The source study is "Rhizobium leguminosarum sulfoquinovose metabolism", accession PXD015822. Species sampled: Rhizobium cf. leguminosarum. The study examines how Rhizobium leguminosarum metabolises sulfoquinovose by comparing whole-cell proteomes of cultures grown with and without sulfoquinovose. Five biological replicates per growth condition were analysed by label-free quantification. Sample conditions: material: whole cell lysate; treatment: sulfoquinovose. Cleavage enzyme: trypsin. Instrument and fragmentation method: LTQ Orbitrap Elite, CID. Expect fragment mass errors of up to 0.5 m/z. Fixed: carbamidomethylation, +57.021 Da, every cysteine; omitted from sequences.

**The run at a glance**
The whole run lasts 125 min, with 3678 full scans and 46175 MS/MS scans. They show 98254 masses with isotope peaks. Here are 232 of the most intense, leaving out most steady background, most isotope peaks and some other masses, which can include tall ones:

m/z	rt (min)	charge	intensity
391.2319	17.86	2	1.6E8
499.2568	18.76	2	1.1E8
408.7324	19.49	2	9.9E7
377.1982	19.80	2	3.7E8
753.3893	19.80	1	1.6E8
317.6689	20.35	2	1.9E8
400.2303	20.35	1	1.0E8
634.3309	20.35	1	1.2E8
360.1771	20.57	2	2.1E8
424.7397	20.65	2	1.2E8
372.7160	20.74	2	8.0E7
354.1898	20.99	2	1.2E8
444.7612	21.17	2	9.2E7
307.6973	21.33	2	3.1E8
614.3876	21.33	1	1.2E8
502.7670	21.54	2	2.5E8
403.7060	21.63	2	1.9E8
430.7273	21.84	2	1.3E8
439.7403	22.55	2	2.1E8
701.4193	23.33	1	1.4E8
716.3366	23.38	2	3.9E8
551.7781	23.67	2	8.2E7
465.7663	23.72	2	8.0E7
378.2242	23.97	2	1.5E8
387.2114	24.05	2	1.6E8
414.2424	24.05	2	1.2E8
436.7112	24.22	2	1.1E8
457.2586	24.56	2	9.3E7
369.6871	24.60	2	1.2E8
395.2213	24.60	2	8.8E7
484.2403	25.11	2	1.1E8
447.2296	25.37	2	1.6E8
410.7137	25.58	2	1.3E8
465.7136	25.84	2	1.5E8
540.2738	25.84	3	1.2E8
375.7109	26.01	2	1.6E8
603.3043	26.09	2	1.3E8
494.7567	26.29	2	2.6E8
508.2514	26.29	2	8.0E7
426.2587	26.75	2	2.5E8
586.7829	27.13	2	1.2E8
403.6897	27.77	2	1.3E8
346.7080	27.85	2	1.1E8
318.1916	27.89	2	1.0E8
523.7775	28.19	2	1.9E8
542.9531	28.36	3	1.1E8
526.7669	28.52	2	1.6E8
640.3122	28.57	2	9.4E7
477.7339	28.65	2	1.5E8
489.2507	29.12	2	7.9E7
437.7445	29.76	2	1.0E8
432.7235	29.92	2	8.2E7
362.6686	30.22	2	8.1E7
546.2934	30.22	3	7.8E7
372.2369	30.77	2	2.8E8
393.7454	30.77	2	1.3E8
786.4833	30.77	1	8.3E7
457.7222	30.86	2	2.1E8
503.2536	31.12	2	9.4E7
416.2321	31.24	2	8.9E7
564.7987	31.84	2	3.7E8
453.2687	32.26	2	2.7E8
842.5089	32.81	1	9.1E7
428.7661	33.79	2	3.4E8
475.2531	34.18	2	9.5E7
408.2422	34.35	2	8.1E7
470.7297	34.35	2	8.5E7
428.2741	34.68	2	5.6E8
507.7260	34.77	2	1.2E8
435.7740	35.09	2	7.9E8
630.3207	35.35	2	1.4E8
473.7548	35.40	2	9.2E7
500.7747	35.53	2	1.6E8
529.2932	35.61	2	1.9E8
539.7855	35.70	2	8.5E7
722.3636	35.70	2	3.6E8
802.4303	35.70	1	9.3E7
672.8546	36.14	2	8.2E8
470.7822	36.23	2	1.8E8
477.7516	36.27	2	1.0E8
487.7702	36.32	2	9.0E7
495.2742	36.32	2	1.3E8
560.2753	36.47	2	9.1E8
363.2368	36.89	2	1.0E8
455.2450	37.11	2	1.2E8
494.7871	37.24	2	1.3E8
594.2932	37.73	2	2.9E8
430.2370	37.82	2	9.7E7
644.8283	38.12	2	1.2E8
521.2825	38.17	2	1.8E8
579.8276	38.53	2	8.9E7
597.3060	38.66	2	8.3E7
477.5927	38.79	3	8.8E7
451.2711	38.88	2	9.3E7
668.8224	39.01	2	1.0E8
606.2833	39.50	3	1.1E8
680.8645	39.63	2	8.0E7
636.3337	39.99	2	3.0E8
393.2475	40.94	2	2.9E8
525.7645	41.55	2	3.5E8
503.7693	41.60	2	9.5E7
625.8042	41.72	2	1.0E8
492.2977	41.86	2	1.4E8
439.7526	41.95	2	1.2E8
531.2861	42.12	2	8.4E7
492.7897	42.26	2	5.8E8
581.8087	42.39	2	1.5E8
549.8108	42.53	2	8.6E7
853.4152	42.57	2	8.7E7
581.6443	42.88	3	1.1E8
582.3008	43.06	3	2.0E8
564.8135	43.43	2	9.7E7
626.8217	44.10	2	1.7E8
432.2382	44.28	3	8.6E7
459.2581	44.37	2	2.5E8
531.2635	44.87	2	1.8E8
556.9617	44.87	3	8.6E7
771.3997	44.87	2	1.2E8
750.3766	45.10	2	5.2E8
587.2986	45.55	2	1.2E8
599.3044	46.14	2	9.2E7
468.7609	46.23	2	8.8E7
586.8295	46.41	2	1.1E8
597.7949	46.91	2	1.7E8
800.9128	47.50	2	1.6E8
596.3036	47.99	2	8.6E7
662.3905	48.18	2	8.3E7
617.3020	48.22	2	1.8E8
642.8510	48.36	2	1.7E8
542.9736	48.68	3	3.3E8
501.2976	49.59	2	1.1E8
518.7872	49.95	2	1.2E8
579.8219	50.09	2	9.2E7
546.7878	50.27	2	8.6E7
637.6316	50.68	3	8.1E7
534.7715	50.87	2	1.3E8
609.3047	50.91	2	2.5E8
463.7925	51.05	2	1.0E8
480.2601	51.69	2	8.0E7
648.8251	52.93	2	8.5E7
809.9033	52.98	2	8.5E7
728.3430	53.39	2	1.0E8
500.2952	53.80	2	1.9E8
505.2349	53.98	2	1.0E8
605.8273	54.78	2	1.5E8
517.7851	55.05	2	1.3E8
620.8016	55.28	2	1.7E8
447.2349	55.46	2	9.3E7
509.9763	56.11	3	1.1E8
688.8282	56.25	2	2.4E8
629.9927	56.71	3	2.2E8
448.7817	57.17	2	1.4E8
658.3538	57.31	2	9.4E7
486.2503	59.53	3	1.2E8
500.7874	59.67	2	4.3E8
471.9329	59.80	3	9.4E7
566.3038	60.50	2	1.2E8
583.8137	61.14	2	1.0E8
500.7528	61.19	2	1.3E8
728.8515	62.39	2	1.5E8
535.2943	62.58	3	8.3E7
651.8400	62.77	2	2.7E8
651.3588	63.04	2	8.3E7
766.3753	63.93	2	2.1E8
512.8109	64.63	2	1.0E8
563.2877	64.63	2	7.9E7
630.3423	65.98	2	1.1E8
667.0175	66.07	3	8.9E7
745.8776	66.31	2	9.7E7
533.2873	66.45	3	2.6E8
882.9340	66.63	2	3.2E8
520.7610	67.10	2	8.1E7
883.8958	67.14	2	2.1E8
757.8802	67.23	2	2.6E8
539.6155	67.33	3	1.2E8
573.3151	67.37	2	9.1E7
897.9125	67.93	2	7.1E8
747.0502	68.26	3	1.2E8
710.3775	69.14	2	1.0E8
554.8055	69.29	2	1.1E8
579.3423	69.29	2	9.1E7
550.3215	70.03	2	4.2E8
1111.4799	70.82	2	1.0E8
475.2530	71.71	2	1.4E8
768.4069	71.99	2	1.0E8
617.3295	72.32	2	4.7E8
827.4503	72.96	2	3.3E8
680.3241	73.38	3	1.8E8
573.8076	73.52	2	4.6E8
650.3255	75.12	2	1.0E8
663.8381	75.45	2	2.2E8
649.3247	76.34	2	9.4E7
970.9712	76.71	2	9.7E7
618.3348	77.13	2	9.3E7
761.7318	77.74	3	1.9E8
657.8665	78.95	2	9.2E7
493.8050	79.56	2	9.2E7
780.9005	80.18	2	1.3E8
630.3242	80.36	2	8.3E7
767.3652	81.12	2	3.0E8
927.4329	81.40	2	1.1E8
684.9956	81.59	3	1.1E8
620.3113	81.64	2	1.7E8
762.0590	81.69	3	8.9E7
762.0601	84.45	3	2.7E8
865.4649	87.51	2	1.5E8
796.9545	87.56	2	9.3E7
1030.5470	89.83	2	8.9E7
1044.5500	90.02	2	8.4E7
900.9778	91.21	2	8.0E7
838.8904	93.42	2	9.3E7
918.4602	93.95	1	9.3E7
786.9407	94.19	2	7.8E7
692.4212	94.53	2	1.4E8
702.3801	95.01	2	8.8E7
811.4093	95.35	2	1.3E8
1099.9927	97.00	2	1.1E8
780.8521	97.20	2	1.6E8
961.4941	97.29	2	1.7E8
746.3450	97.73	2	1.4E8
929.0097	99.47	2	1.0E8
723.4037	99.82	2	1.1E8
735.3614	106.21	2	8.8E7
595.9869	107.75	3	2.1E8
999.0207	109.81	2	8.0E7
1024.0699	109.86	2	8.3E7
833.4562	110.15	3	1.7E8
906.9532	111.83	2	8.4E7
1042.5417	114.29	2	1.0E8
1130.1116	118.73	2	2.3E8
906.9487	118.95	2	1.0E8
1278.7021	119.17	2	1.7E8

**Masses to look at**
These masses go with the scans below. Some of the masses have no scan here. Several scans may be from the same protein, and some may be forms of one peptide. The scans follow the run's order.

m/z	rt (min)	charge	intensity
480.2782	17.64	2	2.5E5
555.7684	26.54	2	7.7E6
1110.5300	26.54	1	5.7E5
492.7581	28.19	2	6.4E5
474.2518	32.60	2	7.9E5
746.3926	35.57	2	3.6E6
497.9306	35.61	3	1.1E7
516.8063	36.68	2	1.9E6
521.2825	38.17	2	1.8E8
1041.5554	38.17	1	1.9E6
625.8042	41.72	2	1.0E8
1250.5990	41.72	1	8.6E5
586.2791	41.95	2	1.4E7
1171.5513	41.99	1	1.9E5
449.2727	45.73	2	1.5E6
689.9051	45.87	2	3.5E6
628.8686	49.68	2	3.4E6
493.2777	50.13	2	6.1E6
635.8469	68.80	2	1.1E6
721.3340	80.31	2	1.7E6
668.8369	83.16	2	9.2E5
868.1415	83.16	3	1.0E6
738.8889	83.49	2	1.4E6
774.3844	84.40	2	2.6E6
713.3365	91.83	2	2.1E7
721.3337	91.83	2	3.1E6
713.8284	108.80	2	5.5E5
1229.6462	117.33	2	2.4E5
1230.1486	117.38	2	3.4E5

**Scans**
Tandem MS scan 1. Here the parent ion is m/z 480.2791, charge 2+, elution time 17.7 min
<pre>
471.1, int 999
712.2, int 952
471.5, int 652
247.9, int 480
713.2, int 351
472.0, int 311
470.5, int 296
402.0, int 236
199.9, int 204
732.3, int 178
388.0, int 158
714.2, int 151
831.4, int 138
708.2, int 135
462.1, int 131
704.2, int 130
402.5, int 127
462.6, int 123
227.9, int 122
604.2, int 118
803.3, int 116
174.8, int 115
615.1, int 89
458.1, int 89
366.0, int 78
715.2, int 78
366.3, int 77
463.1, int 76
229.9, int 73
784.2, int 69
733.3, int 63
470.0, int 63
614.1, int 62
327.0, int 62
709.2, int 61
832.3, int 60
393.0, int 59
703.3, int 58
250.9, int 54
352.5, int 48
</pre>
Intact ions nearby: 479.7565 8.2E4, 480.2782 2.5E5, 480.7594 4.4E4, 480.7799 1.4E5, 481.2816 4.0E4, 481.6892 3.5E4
Interpreted peaks:
247.9,y2
352.5,y6^2
393.0,y7-H2O^2
402.0,y7^2
462.1,y4
471.1,precursor-H2O^2
704.2,y6
712.2,b7
713.2,b7 isotope
803.3,y7
Peptide: GVVNKVDTK
How sure: strong, 90%
Close rivals: none in contention
From: Copper-binding protein (GUK36_06185, A0A6P0D9C7, Rhizobium leguminosarum)

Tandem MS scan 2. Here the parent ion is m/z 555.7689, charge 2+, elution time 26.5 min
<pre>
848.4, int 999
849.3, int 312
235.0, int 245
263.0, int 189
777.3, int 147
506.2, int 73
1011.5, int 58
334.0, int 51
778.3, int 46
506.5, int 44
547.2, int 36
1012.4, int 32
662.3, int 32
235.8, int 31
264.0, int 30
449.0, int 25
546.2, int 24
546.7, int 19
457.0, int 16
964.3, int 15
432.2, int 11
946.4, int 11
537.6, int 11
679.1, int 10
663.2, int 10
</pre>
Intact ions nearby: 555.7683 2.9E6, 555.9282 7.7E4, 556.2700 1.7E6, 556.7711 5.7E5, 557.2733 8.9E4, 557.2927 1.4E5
Interpreted peaks:
235.0,a2
263.0,b2
334.0,b3
432.2,y4
449.0,b4
506.2,y9^2
546.2,b5-H2O
662.3,y6
663.2,y6 isotope
679.1,b6
777.3,y7
778.3,y7 isotope
848.4,y8
849.3,y8 isotope
946.4,b9-H2O
964.3,b9
1011.5,y9
1012.4,y9 isotope
Peptide: VYADDDTLAK
How sure: very strong, 99%
Close rivals: none in contention
From: Outer membrane beta-barrel protein (GR204_19675, A0A6P0B8F2, Rhizobium leguminosarum)

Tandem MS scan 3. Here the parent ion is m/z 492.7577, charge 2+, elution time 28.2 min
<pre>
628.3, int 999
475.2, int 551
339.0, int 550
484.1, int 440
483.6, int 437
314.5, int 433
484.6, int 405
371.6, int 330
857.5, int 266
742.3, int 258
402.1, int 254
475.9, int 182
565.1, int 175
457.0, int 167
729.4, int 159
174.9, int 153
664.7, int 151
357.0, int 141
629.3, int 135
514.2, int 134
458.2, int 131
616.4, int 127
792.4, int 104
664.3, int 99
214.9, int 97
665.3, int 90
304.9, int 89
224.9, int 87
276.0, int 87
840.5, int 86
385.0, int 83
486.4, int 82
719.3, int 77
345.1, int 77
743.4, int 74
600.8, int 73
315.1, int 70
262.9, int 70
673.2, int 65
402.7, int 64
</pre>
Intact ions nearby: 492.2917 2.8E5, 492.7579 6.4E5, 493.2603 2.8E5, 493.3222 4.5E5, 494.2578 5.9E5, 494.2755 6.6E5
Interpreted peaks:
174.9,y1
214.9,a2
224.9,b2-H2O
314.5,y6^2
339.0,b3-H2O
345.1,y3
357.0,b3
371.6,y7^2
385.0,y4-NH3
402.1,y4
484.1,precursor-H2O^2
565.1,b5-H2O
628.3,y6
629.3,y6 isotope
742.3,y7
743.4,y7 isotope
Peptide: ELNPEGGIR
How sure: very strong, 98%
Close rivals: none in contention
From: 23S rRNA (Adenine(2030)-N(6))-methyltransferase RlmJ (A4A59_006585, A0ACD5F8L8, Rhizobium leguminosarum)

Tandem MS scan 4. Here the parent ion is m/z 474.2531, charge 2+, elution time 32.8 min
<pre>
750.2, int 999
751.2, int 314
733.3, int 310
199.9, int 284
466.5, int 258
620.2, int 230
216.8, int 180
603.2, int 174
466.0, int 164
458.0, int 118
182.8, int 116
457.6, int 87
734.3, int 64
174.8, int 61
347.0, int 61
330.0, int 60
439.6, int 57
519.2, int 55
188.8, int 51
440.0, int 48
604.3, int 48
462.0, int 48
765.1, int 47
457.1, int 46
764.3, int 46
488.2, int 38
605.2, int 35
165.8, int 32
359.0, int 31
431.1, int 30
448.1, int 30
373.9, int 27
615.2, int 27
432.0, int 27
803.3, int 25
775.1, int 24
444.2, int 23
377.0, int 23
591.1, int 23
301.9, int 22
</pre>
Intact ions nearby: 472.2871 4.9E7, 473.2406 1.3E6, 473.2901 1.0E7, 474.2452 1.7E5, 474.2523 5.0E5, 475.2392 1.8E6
Interpreted peaks: none
Peptide: no peptide assigned

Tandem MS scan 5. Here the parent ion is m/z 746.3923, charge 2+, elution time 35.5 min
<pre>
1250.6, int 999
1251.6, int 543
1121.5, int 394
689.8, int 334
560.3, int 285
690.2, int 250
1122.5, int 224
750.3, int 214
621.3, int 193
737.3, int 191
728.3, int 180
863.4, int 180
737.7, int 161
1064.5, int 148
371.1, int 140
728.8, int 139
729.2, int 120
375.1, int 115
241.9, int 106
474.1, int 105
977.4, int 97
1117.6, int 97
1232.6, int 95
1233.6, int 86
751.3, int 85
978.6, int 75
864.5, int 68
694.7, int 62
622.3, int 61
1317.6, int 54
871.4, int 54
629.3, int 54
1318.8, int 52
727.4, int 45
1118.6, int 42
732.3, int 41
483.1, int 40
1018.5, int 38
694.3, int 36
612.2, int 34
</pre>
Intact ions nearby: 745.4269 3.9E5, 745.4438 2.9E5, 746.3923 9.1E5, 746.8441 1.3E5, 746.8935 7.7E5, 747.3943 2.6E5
Interpreted peaks:
371.1,b3
375.1,y3
474.1,y4
612.2,b6-NH3
621.3,y5
622.3,y5 isotope
629.3,b6
689.8,y12^2
732.3,y6-H2O
737.3,precursor-H2O^2
750.3,y6
751.3,y6 isotope
863.4,y7
864.5,y7 isotope
871.4,b8
977.4,y8
978.6,y8 isotope
1018.5,b9
1064.5,y9
1117.6,b10
1118.6,b10 isotope
1121.5,y10
1122.5,y10 isotope
1250.6,y11
1251.6,y11 isotope
1317.6,b12
1318.8,b12 isotope
Peptide: LKEGSNIEFVAER
How sure: very strong, 99%
Close rivals: none in contention
From: Copper-binding protein (GUK36_06185, A0A6P0D9C7, Rhizobium leguminosarum)

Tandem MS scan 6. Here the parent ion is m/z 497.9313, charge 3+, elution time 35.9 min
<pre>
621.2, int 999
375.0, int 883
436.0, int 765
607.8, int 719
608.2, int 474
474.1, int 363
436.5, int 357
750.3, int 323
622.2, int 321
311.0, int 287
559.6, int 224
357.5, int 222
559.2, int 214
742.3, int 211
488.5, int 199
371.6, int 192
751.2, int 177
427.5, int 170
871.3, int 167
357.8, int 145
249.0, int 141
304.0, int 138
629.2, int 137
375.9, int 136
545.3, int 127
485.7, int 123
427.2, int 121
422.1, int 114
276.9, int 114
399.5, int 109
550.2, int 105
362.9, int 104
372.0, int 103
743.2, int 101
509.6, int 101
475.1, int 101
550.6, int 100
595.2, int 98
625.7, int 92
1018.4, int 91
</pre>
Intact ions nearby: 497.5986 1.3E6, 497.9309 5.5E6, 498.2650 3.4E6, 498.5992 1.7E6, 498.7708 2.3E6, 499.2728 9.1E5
Same neutral mass as scan 5, in a different charge state and at about the same time. The peaks in common include that scan's b6, b8, b9, y3, y4, y5 and y6.
Interpreted peaks:
304.0,y2
371.6,b7^2
375.0,y3
375.9,y3 isotope
427.2,b8-H2O^2
436.0,b8^2
474.1,y4
475.1,y4 isotope
509.6,b9^2
550.2,b10-H2O^2
559.6,b10^2
595.2,b11^2
621.2,y5
622.2,y5 isotope
625.7,y11^2
629.2,b6
742.3,b7
743.2,b7 isotope
750.3,y6
751.2,y6 isotope
871.3,b8
1018.4,b9
Peptide: LKEGSNIEFVAER
How sure: very strong, 99%
Close rivals: none in contention
From: Copper-binding protein (GUK36_06185, A0A6P0D9C7, Rhizobium leguminosarum)

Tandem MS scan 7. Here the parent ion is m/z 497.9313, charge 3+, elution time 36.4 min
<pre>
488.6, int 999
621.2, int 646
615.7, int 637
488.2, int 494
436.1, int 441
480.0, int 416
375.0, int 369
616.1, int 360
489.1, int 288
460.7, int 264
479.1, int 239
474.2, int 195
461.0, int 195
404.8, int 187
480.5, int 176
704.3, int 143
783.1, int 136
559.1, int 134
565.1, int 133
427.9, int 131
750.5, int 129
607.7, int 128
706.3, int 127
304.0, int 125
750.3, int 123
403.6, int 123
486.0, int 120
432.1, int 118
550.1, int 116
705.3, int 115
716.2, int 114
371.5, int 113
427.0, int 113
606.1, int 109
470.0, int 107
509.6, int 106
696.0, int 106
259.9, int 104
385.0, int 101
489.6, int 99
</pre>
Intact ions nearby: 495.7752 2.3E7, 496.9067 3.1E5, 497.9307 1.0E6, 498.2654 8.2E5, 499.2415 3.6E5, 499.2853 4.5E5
Same precursor as scan 6. The peaks in common include that scan's b8^2, b9^2, b10^2, y2, y3, y4, y5 and y6.
Interpreted peaks:
304.0,y2
375.0,y3
432.1,y7^2
436.1,b8^2
474.2,y4
509.6,b9^2
550.1,b10-H2O^2
559.1,b10^2
621.2,y5
750.3,y6
Peptide: LKEGSNIEFVAER
How sure: very strong, 99%
Close rivals: none in contention
From: Copper-binding protein (GUK36_06185, A0A6P0D9C7, Rhizobium leguminosarum)

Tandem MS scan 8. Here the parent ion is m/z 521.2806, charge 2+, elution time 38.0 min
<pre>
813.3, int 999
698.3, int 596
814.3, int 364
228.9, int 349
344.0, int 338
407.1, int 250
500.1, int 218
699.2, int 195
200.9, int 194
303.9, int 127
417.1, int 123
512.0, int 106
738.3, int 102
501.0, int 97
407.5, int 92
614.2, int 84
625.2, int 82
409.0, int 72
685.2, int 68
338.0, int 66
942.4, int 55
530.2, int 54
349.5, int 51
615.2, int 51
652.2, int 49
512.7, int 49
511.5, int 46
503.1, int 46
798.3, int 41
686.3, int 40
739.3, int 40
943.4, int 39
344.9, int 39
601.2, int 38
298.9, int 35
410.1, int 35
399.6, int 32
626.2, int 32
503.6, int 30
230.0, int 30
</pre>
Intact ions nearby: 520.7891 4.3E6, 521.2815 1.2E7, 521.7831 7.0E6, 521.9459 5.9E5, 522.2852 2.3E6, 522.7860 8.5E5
Interpreted peaks:
200.9,a2
228.9,b2
303.9,y2
344.0,b3
349.5,y6^2
407.1,y7^2
417.1,y3
512.0,b5
530.2,y4
601.2,y5
625.2,b6
626.2,b6 isotope
698.3,y6
699.2,y6 isotope
738.3,b7
739.3,b7 isotope
813.3,y7
814.3,y7 isotope
942.4,y8
943.4,y8 isotope
Peptide: VEDPALLER
How sure: very strong, 99%
Close rivals: none in contention
From: Copper-binding protein (GUK36_06185, A0A6P0D9C7, Rhizobium leguminosarum)

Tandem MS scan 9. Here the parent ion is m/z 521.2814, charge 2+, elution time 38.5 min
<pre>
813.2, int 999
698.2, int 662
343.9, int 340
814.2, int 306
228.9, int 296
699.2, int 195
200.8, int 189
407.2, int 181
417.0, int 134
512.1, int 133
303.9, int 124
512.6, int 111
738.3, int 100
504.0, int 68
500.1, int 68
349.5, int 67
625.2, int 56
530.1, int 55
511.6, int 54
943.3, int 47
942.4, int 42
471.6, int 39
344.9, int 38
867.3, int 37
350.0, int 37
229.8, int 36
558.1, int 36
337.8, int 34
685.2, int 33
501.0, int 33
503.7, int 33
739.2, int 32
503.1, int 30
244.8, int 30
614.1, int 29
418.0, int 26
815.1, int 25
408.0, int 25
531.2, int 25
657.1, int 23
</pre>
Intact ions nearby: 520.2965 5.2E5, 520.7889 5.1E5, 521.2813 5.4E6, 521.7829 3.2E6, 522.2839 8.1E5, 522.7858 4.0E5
Same precursor as scan 8. The peaks in common include scan 8's y2, y3, y4, y6, y6^2, y7, y7^2 and y8.
Interpreted peaks:
228.9,b2
303.9,y2
343.9,b3
349.5,y6^2
407.2,y7^2
417.0,y3
418.0,y3 isotope
471.6,y8^2
530.1,y4
531.2,y4 isotope
625.2,b6
698.2,y6
699.2,y6 isotope
738.3,b7
739.2,b7 isotope
813.2,y7
814.2,y7 isotope
867.3,b8
942.4,y8
Peptide: VEDPALLER
How sure: very strong, 99%
Close rivals: none in contention
From: Copper-binding protein (GUK36_06185, A0A6P0D9C7, Rhizobium leguminosarum)

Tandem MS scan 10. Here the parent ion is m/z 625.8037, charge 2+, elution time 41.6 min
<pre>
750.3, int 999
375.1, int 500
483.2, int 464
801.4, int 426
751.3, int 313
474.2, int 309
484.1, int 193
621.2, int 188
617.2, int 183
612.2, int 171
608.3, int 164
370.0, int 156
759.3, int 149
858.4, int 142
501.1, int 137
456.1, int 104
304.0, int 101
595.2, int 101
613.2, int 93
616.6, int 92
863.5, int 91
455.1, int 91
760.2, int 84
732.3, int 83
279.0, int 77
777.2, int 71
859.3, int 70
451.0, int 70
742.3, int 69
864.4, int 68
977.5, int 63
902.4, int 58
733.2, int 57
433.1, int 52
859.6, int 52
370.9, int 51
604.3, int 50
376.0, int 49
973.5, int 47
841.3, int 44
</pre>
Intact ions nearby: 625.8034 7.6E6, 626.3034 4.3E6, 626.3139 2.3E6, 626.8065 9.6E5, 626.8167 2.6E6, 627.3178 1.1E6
Against scan 5, this peptide measures about 241.18 Da lighter. Shared peaks include that scan's y3, y4, y5, y6, y7 and y8. Moved by the same mass: that scan's b9 to 777.2 (b7 here).
Interpreted peaks:
304.0,y2
370.0,b4-H2O
375.1,y3
376.0,y3 isotope
456.1,y4-H2O
474.2,y4
483.2,b5-H2O
501.1,b5
604.3,y5-NH3
612.2,b6-H2O
616.6,precursor-H2O^2
621.2,y5
732.3,y6-H2O
750.3,y6
751.3,y6 isotope
759.3,b7-H2O
777.2,b7
858.4,b8-H2O
863.5,y7
977.5,y8
Peptide: EGSNIEFVAER
How sure: very strong, 99%
Close rivals: none in contention
From: Copper-binding protein (GUK36_06185, A0A6P0D9C7, Rhizobium leguminosarum)

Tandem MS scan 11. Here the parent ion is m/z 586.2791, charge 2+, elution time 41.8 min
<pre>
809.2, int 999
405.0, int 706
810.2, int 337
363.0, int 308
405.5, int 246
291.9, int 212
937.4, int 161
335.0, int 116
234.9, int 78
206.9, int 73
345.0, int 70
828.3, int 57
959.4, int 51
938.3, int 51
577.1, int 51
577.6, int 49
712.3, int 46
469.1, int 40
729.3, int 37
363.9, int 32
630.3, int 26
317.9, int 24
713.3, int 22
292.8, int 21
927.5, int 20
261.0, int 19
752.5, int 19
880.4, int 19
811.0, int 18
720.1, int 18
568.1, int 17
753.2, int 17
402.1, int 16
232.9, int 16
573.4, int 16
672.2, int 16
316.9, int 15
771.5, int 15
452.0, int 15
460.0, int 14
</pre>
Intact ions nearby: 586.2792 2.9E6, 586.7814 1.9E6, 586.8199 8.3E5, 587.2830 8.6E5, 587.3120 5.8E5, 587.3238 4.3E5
Interpreted peaks:
206.9,a2
234.9,b2
291.9,b3
335.0,a4
345.0,b4-H2O
363.0,b4
363.9,b4 isotope
405.0,y7^2
469.1,y9^2
577.1,precursor-H2O^2
712.3,y6
713.3,y6 isotope
809.2,y7
810.2,y7 isotope
937.4,y9
938.3,y9 isotope
Peptide: SFGAPPYYGGR
How sure: very strong, 99%
Close rivals: none in contention
From: Outer membrane beta-barrel protein (GR204_19675, A0A6P0B8F2, Rhizobium leguminosarum)

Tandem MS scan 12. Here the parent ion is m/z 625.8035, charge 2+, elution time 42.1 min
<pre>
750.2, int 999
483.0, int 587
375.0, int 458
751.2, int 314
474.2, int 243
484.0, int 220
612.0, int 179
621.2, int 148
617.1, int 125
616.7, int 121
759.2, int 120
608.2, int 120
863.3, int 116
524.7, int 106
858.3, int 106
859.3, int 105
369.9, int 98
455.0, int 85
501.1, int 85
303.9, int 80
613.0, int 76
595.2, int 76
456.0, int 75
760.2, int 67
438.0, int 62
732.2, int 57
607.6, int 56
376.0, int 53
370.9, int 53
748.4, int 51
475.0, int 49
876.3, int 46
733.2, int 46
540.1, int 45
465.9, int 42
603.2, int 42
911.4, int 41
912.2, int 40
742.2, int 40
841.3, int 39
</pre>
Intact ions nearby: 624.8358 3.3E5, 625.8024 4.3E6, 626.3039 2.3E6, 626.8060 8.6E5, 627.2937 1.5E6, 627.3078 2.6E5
The same precursor as scan 10. Shared peaks include that scan's b5, y2, y3, y4, y5, y6 and y7.
Interpreted peaks:
303.9,y2
369.9,b4-H2O
375.0,y3
376.0,y3 isotope
474.2,y4
475.0,y4 isotope
483.0,b5-H2O
501.1,b5
603.2,y5-H2O
612.0,b6-H2O
616.7,precursor-H2O^2
621.2,y5
732.2,y6-H2O
750.2,y6
751.2,y6 isotope
759.2,b7-H2O
858.3,b8-H2O
863.3,y7
876.3,b8
Peptide: EGSNIEFVAER
How sure: very strong, 99%
Close rivals: none in contention
From: Copper-binding protein (GUK36_06185, A0A6P0D9C7, Rhizobium leguminosarum)

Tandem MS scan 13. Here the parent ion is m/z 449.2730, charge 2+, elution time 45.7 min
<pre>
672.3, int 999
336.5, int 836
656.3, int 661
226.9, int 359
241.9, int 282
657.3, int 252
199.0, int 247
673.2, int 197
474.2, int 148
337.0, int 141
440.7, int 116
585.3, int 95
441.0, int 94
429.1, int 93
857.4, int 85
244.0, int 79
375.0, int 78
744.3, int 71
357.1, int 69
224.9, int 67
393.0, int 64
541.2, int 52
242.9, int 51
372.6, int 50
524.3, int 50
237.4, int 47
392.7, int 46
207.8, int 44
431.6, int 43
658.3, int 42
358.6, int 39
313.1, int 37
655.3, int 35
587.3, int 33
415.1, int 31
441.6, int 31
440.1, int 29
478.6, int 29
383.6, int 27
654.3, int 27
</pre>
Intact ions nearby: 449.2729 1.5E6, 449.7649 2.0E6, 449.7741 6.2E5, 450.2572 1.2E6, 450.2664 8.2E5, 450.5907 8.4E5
Interpreted peaks:
241.9,b2
244.0,y2
313.1,b3
357.1,y3
392.7,y7^2
524.3,b5-NH3
541.2,b5
585.3,y5
654.3,b6
656.3,y6
657.3,y6 isotope
Peptide: LQALDIPK
How sure: very strong, 98%
Close rivals: none in contention
From: 23S rRNA (Adenine(2030)-N(6))-methyltransferase RlmJ (A4A59_006585, A0ACD5F8L8, Rhizobium leguminosarum)

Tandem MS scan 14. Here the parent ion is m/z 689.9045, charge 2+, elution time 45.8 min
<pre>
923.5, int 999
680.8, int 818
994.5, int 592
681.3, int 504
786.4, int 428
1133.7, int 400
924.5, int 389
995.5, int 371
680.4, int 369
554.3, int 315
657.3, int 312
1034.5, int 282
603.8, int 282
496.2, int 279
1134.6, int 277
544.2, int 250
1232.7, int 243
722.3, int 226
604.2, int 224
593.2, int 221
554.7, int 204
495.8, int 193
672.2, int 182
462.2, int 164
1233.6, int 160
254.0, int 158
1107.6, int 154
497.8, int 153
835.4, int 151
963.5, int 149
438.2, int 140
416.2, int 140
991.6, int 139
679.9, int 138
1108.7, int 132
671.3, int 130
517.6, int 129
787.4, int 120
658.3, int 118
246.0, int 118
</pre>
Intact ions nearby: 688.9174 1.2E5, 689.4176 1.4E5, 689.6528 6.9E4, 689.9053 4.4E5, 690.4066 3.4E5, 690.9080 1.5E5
Interpreted peaks: none
Peptide: no confident match

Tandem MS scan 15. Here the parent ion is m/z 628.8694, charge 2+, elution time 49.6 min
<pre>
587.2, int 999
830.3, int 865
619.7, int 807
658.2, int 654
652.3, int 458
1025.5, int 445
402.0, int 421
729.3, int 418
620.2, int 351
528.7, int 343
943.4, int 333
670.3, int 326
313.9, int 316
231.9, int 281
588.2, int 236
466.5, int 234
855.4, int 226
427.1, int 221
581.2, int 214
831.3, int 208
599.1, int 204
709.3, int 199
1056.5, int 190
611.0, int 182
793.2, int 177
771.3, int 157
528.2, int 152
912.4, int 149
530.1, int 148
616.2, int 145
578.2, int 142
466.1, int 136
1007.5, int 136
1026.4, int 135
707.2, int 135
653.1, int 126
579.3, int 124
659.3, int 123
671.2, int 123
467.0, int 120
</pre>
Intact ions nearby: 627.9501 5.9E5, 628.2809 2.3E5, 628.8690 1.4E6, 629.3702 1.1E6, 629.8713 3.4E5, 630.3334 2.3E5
Interpreted peaks:
231.9,y2
313.9,b3
402.0,y4
427.1,b4
528.2,b5
528.7,y11^2
530.1,y5
578.2,y12^2
581.2,b6-H2O
587.2,y6
588.2,y6 isotope
599.1,b6
619.7,precursor-H2O^2
652.3,b7-H2O
653.1,b7-H2O isotope
658.2,y7
659.3,y7 isotope
670.3,b7
671.2,b7 isotope
709.3,b8-H2O
729.3,y8
830.3,y9
831.3,y9 isotope
855.4,b9
912.4,b10
943.4,y10
1007.5,b11-H2O
1025.5,b11
1026.4,b11 isotope
1056.5,y11
Peptide: TVLITAAGQGIGR
How sure: very strong, 99%
Close rivals: none in contention
From: NAD(P)-dependent oxidoreductase (A4A59_31740, A0A154IAD9, Rhizobium leguminosarum)

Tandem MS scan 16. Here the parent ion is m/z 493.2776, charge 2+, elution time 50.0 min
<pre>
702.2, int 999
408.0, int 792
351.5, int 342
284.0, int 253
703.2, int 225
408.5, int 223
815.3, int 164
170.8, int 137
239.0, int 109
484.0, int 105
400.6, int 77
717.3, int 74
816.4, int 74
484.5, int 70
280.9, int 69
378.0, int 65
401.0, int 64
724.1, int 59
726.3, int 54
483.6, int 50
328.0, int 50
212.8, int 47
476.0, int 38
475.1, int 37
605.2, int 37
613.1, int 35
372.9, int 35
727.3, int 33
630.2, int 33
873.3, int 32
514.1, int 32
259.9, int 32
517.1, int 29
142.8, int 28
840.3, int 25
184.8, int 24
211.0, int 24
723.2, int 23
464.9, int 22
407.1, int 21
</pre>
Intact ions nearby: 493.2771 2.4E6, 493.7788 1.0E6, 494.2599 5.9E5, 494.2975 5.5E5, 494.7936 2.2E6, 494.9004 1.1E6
Interpreted peaks:
170.8,b2
284.0,b3
351.5,y6^2
408.0,y7^2
484.0,precursor-H2O^2
605.2,y5
702.2,y6
703.2,y6 isotope
815.3,y7
816.4,y7 isotope
Peptide: AVLPGMIER
How sure: weak, 45%
Close rivals: AVLPGMLER - weak, 45%; something unlisted - very weak, 10%
Leucine and isoleucine cannot be told apart here.
From: NAD(P)-dependent oxidoreductase (A4A59_31740, A0A154IAD9, Rhizobium leguminosarum)

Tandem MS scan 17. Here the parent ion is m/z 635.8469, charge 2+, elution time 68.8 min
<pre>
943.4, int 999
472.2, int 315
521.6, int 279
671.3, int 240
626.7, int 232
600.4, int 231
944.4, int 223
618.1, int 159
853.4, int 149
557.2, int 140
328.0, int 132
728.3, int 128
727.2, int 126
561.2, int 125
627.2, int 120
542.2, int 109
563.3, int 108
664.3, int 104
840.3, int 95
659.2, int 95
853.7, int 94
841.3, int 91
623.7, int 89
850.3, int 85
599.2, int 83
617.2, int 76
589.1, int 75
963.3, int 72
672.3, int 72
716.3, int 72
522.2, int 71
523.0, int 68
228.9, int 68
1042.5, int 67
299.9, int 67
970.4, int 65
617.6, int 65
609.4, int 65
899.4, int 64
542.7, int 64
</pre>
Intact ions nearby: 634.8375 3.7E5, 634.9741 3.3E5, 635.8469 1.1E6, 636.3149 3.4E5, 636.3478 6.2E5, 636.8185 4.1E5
Interpreted peaks:
228.9,b2
299.9,a3
328.0,b3
472.2,y9^2
521.6,y10^2
618.1,y6
626.7,precursor-H2O^2
716.3,y7-NH3
943.4,y9
944.4,y9 isotope
1042.5,y10
Peptide: IDVPIDSGVDLK
How sure: strong, 90%
Close rivals: none in contention
From: Outer membrane beta-barrel protein (GR204_19675, A0A6P0B8F2, Rhizobium leguminosarum)

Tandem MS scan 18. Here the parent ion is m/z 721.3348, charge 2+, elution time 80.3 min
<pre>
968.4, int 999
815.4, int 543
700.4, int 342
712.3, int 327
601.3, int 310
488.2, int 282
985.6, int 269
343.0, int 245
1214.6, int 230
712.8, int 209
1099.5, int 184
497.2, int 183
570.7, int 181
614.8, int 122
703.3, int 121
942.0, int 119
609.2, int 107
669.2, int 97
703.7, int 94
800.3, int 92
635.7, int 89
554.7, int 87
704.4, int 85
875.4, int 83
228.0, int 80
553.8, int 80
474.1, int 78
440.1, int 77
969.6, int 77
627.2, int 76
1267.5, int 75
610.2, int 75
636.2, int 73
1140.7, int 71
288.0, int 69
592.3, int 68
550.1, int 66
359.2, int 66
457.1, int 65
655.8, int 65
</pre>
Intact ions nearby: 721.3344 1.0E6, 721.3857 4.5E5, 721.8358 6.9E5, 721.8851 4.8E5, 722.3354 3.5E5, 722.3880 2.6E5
Interpreted peaks:
228.0,b2
343.0,b3
457.1,b4-NH3
474.1,b4
669.2,y5
712.3,precursor-H2O^2
800.3,y6
968.4,y8
969.6,y8 isotope
1099.5,y9
1214.6,y10
1267.5,b11
Peptide: NLDMPAMTM[Oxidation]VFR
How sure: weak, 60%
Close rivals: NLDMPAM[Oxidation]TMVFR - very weak, 35%
The fragments leave the site open.
From: Copper-binding protein (GUK36_06185, A0A6P0D9C7, Rhizobium leguminosarum)

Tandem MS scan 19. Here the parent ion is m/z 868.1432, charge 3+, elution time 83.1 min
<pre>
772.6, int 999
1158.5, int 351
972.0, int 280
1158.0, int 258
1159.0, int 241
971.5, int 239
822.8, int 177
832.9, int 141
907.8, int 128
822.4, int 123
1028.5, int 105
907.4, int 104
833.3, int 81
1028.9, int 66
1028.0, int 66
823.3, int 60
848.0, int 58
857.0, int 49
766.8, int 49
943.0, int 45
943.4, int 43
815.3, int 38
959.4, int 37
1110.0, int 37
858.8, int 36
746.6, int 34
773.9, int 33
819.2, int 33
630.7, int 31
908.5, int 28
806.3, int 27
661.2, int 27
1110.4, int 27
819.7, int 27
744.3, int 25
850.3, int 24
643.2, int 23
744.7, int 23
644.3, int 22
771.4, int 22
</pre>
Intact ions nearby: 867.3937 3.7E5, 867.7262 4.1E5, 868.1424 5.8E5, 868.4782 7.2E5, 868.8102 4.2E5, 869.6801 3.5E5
Interpreted peaks:
661.2,b5
771.4,b7-H2O
772.6,y22^3
822.8,y15^2
907.8,y17^2
943.0,y18^2
959.4,b9
972.0,y19^2
1028.5,y20^2
1158.5,y22^2
Peptide: WTPYLGAGIGVNIPHVEVIRPEGK
How sure: strong, 90%
Close rivals: none in contention
From: Outer membrane beta-barrel protein (GR204_19675, A0A6P0B8F2, Rhizobium leguminosarum)

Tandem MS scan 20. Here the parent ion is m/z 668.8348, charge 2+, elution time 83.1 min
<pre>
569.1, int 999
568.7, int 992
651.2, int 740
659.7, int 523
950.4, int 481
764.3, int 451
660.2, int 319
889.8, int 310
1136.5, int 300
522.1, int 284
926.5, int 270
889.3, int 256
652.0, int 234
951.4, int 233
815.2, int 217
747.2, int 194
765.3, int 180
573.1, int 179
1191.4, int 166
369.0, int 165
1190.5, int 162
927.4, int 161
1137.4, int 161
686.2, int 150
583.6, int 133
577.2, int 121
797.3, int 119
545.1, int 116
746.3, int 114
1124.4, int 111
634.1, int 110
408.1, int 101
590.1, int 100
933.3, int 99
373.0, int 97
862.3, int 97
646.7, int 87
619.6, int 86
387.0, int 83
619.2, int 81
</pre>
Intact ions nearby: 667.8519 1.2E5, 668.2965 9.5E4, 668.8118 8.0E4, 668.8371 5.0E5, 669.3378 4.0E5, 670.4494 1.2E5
Interpreted peaks:
369.0,b3-H2O
387.0,b3
408.1,y3
522.1,y4
569.1,y8^2
573.1,b4
619.2,y9^2
651.2,y5
652.0,y5 isotope
659.7,precursor-H2O^2
686.2,b5
764.3,y6
765.3,y6 isotope
797.3,b6-H2O
815.2,b6
933.3,y7-NH3
950.4,y7
951.4,y7 isotope
1136.5,y8
1137.4,y8 isotope
1190.5,b9
Peptide: VTWWLENFNK
How sure: very strong, 99%
Close rivals: none in contention
From: Outer membrane beta-barrel protein (GR204_19675, A0A6P0B8F2, Rhizobium leguminosarum)

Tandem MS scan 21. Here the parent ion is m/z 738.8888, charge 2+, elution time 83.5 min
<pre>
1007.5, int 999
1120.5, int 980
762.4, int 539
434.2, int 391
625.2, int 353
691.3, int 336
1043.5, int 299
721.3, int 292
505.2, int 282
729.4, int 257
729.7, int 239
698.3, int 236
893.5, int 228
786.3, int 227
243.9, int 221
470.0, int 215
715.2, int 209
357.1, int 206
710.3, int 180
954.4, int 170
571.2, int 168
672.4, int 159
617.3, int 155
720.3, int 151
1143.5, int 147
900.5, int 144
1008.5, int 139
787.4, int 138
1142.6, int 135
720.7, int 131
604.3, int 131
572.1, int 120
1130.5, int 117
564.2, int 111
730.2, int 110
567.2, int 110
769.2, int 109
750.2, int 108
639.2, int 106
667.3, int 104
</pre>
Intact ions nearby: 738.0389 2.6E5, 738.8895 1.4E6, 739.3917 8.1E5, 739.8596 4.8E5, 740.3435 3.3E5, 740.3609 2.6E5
Interpreted peaks:
243.9,b3
357.1,b4
434.2,y4
470.0,b5
505.2,y5
567.2,b6-NH3
604.3,y6
617.3,y12^2
691.3,y7
698.3,b7-NH3
715.2,b7
729.7,precursor-H2O^2
762.4,y8
769.2,b8-NH3
786.3,b8
787.4,b8 isotope
893.5,y9
954.4,b10-H2O
1007.5,y10
1008.5,y10 isotope
1043.5,b11
1120.5,y11
1130.5,b12
Peptide: DGAIINMASVASSIK
How sure: very strong, 99%
Close rivals: none in contention
From: NAD(P)-dependent oxidoreductase (A4A59_31740, A0A154IAD9, Rhizobium leguminosarum)

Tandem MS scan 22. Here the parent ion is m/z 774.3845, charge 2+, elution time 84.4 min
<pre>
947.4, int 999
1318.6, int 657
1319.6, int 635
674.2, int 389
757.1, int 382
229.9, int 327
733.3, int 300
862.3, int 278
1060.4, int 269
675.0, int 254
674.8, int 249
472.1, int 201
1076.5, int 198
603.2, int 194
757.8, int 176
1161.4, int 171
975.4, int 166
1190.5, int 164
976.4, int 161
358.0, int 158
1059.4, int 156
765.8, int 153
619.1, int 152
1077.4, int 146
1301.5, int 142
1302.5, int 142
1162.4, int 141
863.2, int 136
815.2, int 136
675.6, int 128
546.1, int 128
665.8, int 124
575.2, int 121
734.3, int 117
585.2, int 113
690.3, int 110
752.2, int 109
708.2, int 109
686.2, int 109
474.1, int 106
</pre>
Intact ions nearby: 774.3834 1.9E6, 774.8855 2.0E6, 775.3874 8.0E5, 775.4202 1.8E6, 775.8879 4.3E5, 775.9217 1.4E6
Against scan 20, the neutral mass is about 211.10 Da heavier. The peaks in common include scan 20's b5, b6 and b9. Moved by the same mass: scan 20's y3 to 619.1 (y5 here), y4 to 733.3 (y6 here), y5 to 862.3 (y7 here), y6 to 975.4 (y8 here), y7 to 1161.4 (y9 here).
Interpreted peaks:
229.9,y2
358.0,y3
472.1,y4
619.1,y5
674.2,y10^2
686.2,b5
708.2,b11^2
733.3,y6
734.3,y6 isotope
815.2,b6
862.3,y7
863.2,y7 isotope
975.4,y8
1059.4,b8-NH3
1076.5,b8
1077.4,b8 isotope
1161.4,y9
1162.4,y9 isotope
1190.5,b9
1301.5,b10-NH3
1302.5,b10-NH3 isotope
1318.6,b10
1319.6,b10 isotope
Peptide: VTWWLENFNKPN
How sure: very strong, 99%
Close rivals: none in contention
From: Outer membrane beta-barrel protein (GR204_19675, A0A6P0B8F2, Rhizobium leguminosarum)

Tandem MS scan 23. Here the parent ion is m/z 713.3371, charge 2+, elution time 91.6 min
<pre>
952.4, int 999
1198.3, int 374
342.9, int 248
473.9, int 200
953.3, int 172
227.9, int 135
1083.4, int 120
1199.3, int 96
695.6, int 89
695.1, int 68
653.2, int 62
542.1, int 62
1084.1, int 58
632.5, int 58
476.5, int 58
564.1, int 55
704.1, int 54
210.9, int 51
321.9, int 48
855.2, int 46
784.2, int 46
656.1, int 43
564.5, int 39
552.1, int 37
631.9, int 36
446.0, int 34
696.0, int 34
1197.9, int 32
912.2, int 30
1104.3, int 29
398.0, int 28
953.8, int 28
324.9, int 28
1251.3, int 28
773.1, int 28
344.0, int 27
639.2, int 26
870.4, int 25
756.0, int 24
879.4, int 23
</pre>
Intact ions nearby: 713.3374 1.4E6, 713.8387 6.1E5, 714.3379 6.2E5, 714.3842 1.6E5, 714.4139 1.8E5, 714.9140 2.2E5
Interpreted peaks:
210.9,b2-NH3
227.9,b2
321.9,y2
324.9,b3-H2O
342.9,b3
446.0,a4
473.9,b4
476.5,y8^2
542.1,y9^2
552.1,y4
653.2,y5
656.1,y11^2
756.0,b7-NH3
773.1,b7
784.2,y6
855.2,y7
952.4,y8
953.3,y8 isotope
1083.4,y9
1104.3,b10
1198.3,y10
1199.3,y10 isotope
1251.3,b11
Peptide: NLDMPAMTMVFR
How sure: very strong, 99%
Close rivals: none in contention
From: Copper-binding protein (GUK36_06185, A0A6P0D9C7, Rhizobium leguminosarum)

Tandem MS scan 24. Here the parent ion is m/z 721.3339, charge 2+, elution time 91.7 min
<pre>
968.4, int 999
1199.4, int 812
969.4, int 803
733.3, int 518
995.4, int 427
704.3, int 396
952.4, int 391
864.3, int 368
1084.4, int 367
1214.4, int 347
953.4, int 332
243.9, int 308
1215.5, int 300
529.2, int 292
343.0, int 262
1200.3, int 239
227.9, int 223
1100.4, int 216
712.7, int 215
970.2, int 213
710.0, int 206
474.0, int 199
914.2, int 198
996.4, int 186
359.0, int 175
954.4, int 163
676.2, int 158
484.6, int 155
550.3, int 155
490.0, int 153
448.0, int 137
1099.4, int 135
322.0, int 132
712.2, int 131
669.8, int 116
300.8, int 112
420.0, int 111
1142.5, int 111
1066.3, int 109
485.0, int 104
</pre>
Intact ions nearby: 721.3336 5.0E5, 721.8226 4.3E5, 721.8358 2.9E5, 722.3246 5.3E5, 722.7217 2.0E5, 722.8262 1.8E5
Relative to scan 23, this peptide measures about 15.99 Da heavier. Shared peaks include scan 23's b2, b3, b4 and y2. Shifted by that mass, divided by the ion's charge: scan 23's y8 to 968.4, y8^2 to 484.6, y9 to 1099.4, y10 to 1214.4.
Interpreted peaks:
227.9,b2
322.0,y2
343.0,b3
474.0,b4
484.6,y8^2
712.2,precursor-H2O^2
968.4,y8
1099.4,y9
1214.4,y10
1215.5,y10 isotope
Peptide: NLDMPAMTM[Oxidation]VFR
How sure: weak, 60%
Close rivals: NLDMPAM[Oxidation]TMVFR - very weak, 30%
The fragments leave the site open.
From: Copper-binding protein (GUK36_06185, A0A6P0D9C7, Rhizobium leguminosarum)

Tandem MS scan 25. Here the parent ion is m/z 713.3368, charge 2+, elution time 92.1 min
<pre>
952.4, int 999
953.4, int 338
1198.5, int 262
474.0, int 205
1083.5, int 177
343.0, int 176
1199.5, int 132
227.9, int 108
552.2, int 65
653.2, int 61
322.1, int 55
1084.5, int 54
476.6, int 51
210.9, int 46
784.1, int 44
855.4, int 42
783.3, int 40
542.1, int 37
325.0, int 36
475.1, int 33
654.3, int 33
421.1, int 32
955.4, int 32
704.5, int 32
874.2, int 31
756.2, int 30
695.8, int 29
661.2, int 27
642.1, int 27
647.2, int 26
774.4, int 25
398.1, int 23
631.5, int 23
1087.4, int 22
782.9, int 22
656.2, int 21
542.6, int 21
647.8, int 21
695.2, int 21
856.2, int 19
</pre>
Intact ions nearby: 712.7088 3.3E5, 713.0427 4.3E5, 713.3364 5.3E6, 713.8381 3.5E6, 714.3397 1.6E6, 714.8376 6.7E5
Same precursor as scan 23. The peaks in common include scan 23's y5, y7, y8, y8^2, y9, y9^2, y10 and y11^2.
Interpreted peaks:
210.9,b2-NH3
227.9,b2
322.1,y2
325.0,b3-H2O
343.0,b3
421.1,y3
474.0,b4
475.1,b4 isotope
476.6,y8^2
542.1,y9^2
552.2,y4
642.1,b6
653.2,y5
654.3,y5 isotope
656.2,y11^2
756.2,b7-NH3
855.4,y7
874.2,b8
952.4,y8
953.4,y8 isotope
1083.5,y9
1084.5,y9 isotope
1087.4,b10-NH3
1198.5,y10
1199.5,y10 isotope
Peptide: NLDMPAMTMVFR
How sure: very strong, 99%
Close rivals: none in contention
From: Copper-binding protein (GUK36_06185, A0A6P0D9C7, Rhizobium leguminosarum)

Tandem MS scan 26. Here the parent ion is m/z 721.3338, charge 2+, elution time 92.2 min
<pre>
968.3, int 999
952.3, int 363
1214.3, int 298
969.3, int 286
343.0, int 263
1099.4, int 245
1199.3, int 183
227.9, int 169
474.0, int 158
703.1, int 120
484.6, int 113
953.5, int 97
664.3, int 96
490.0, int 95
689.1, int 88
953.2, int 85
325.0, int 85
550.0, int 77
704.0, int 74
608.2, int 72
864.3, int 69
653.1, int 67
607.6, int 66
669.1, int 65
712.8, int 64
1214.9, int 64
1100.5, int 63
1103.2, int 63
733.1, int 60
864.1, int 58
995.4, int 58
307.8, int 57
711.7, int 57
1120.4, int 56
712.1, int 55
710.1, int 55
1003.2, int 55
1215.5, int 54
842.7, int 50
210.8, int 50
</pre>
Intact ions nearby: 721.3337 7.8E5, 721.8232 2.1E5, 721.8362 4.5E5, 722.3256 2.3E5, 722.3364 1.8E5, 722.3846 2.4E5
Relative to scan 23, this peptide measures about 15.99 Da heavier. Shared peaks include scan 23's b2, b3, b4 and y5. Shifted by that mass, divided by the ion's charge: scan 23's b10 to 1120.4, y8 to 968.3, y8^2 to 484.6, y9 to 1099.4, y9^2 to 550.0.
Interpreted peaks:
210.8,b2-NH3
227.9,b2
325.0,b3-H2O
343.0,b3
474.0,b4
484.6,y8^2
550.0,y9^2
607.6,y10^2
653.1,y5
664.3,y11^2
712.1,precursor-H2O^2
968.3,y8
969.3,y8 isotope
1003.2,b9-H2O
1099.4,y9
1100.5,y9 isotope
1103.2,b10-NH3
1120.4,b10
1214.3,y10
Peptide: NLDMPAM[Oxidation]TMVFR
How sure: moderate, 75%
Close rivals: NLDMPAMTM[Oxidation]VFR - very weak, 20%
The fragments leave the site open.
From: Copper-binding protein (GUK36_06185, A0A6P0D9C7, Rhizobium leguminosarum)

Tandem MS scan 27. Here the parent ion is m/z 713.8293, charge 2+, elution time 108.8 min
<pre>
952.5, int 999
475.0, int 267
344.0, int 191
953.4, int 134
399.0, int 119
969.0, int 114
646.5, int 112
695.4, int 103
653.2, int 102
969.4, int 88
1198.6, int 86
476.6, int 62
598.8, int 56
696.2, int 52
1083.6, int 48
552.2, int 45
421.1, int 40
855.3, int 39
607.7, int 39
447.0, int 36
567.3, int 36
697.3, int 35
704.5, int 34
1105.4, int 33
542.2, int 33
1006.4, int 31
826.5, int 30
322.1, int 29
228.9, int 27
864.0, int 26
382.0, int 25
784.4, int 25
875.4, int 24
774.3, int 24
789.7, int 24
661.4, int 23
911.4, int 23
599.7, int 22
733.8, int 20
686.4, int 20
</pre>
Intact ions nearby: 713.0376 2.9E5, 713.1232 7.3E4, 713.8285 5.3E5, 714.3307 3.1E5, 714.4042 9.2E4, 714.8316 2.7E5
Relative to scan 23, this peptide measures about 0.98 Da heavier. The peaks in common include scan 23's y5, y6, y7, y8, y8^2, y9, y9^2 and y10.
Interpreted peaks:
228.9,b2
322.1,y2
344.0,b3
421.1,y3
447.0,a4
475.0,b4
476.6,y8^2
542.2,y9^2
552.2,y4
653.2,y5
774.3,b7
784.4,y6
855.3,y7
875.4,b8
952.5,y8
953.4,y8 isotope
1006.4,b9
1083.6,y9
1105.4,b10
1198.6,y10
Peptide: N[Deamidated]LDMPAMTMVFR
How sure: very strong, 98%
Close rivals: none in contention
From: Copper-binding protein (GUK36_06185, A0A6P0D9C7, Rhizobium leguminosarum)

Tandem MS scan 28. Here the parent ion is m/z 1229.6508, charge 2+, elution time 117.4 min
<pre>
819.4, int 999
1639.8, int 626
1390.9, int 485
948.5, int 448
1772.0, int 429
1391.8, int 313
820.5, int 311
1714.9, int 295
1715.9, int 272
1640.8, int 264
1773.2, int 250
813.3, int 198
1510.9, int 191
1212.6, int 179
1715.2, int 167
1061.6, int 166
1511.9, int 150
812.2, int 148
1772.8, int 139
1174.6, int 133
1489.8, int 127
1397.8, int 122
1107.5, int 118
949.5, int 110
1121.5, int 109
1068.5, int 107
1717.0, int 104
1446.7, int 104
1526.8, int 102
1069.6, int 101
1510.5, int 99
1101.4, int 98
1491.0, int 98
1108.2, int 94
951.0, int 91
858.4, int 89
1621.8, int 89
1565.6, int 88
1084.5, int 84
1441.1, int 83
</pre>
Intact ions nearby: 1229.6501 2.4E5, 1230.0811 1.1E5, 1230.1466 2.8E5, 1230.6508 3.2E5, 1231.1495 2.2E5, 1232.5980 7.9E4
Interpreted peaks:
813.3,a8
819.4,y7
820.5,y7 isotope
948.5,y8
949.5,y8 isotope
1061.6,y9
1068.5,b10
1107.5,y20^2
1174.6,y10
1390.9,y12
1391.8,y12 isotope
1397.8,b13
1489.8,y13
1491.0,y13 isotope
1510.9,b14
1511.9,b14 isotope
1621.8,b15-H2O
1639.8,b15
1640.8,b15 isotope
1714.9,y15
1772.0,y16
1772.8,y16 isotope
Peptide: LMEAELGPQVSELLEPYLSAIR
How sure: strong, 90%
Close rivals: none in contention
From: 23S rRNA (Adenine(2030)-N(6))-methyltransferase RlmJ (A4A59_006585, A0ACD5F8L8, Rhizobium leguminosarum)

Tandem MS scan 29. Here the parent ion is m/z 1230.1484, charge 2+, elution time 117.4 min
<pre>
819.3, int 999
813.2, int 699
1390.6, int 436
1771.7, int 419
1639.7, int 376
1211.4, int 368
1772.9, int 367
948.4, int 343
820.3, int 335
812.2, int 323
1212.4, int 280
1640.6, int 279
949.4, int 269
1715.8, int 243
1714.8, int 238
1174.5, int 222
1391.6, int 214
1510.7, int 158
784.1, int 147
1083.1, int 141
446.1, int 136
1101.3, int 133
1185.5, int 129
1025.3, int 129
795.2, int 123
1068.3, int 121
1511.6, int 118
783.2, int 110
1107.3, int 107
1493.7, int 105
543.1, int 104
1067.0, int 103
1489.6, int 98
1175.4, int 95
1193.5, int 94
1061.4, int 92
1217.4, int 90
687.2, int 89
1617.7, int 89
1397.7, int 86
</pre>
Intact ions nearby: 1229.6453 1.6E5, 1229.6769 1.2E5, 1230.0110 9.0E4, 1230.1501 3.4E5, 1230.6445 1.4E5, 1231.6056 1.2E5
Interpreted peaks:
446.1,y4
687.2,b6
813.2,a8
819.3,y7
820.3,y7 isotope
948.4,y8
1061.4,y9
1068.3,b10
1174.5,y10
1175.4,y10 isotope
1390.6,y12
1391.6,y12 isotope
1397.7,b13
1489.6,y13
1510.7,b14
1511.6,b14 isotope
1617.7,y14
1639.7,b15
1640.6,b15 isotope
1714.8,y15
1715.8,y15 isotope
1771.7,y16
1772.9,y16 isotope
Peptide: LMEAELGPQVSELLEPYLSAIR selected as M+1
How sure: very strong, 99%
Close rivals: none in contention
From: 23S rRNA (Adenine(2030)-N(6))-methyltransferase RlmJ (A4A59_006585, A0ACD5F8L8, Rhizobium leguminosarum)

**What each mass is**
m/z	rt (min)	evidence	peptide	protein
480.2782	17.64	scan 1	GVVNKVDTK	Copper-binding protein (A0A6P0D9C7)
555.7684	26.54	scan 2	VYADDDTLAK	Outer membrane beta-barrel protein (A0A6P0B8F2)
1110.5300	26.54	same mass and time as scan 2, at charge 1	VYADDDTLAK	Outer membrane beta-barrel protein (A0A6P0B8F2)
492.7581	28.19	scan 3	ELNPEGGIR	23S rRNA (Adenine(2030)-N(6))-methyltransferase RlmJ (A0ACD5F8L8)
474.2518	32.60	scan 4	unknown	-
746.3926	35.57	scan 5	LKEGSNIEFVAER	Copper-binding protein (A0A6P0D9C7)
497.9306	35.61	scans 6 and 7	LKEGSNIEFVAER	Copper-binding protein (A0A6P0D9C7)
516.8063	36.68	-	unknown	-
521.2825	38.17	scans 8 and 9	VEDPALLER	Copper-binding protein (A0A6P0D9C7)
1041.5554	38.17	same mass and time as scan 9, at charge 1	VEDPALLER	Copper-binding protein (A0A6P0D9C7)
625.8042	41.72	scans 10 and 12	EGSNIEFVAER	Copper-binding protein (A0A6P0D9C7)
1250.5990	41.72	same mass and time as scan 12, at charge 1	EGSNIEFVAER	Copper-binding protein (A0A6P0D9C7)
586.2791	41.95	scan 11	SFGAPPYYGGR	Outer membrane beta-barrel protein (A0A6P0B8F2)
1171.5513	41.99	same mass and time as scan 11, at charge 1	SFGAPPYYGGR	Outer membrane beta-barrel protein (A0A6P0B8F2)
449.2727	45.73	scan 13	LQALDIPK	23S rRNA (Adenine(2030)-N(6))-methyltransferase RlmJ (A0ACD5F8L8)
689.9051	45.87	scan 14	unknown	-
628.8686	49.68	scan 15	TVLITAAGQGIGR	NAD(P)-dependent oxidoreductase (A0A154IAD9)
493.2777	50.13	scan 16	AVLPGMIER (I or L uncertain)	NAD(P)-dependent oxidoreductase (A0A154IAD9)
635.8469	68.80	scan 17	IDVPIDSGVDLK	Outer membrane beta-barrel protein (A0A6P0B8F2)
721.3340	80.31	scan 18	NLDMPAMTM[Oxidation]VFR (site uncertain)	Copper-binding protein (A0A6P0D9C7)
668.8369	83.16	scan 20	VTWWLENFNK	Outer membrane beta-barrel protein (A0A6P0B8F2)
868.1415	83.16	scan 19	WTPYLGAGIGVNIPHVEVIRPEGK	Outer membrane beta-barrel protein (A0A6P0B8F2)
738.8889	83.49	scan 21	DGAIINMASVASSIK	NAD(P)-dependent oxidoreductase (A0A154IAD9)
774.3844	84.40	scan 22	VTWWLENFNKPN	Outer membrane beta-barrel protein (A0A6P0B8F2)
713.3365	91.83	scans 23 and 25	NLDMPAMTMVFR	Copper-binding protein (A0A6P0D9C7)
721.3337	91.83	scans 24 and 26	NLDMPAM[Oxidation]TMVFR (site uncertain)	Copper-binding protein (A0A6P0D9C7)
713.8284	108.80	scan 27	N[Deamidated]LDMPAMTMVFR	Copper-binding protein (A0A6P0D9C7)
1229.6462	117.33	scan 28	LMEAELGPQVSELLEPYLSAIR	23S rRNA (Adenine(2030)-N(6))-methyltransferase RlmJ (A0ACD5F8L8)
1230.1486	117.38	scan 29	LMEAELGPQVSELLEPYLSAIR selected as M+1	23S rRNA (Adenine(2030)-N(6))-methyltransferase RlmJ (A0ACD5F8L8)

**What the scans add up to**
- Scans 1, 5, 6, 7, 8, 9, 10, 12, 18, 23, 24, 25, 26 and 27: 5 peptides of Copper-binding protein (GUK36_06185, A0A6P0D9C7, Rhizobium leguminosarum). These scans cover residues 30-38 and 51-84 of its 95 residues.
- Scans 2, 11, 17, 19, 20 and 22: 6 peptides of Outer membrane beta-barrel protein (GR204_19675, A0A6P0B8F2, Rhizobium leguminosarum). These scans cover residues 63-85, 97-106, 136-159 and 197-208 of its 224 residues.
- Scans 3, 13, 28 and 29: 3 peptides of 23S rRNA (Adenine(2030)-N(6))-methyltransferase RlmJ (A4A59_006585, A0ACD5F8L8, Rhizobium leguminosarum). These scans cover residues 67-97 and 213-220 of its 289 residues.
- Scans 15, 16 and 21: 3 peptides of NAD(P)-dependent oxidoreductase (A4A59_31740, A0A154IAD9, Rhizobium leguminosarum). These scans cover residues 9-21, 116-124 and 126-140 of its 244 residues.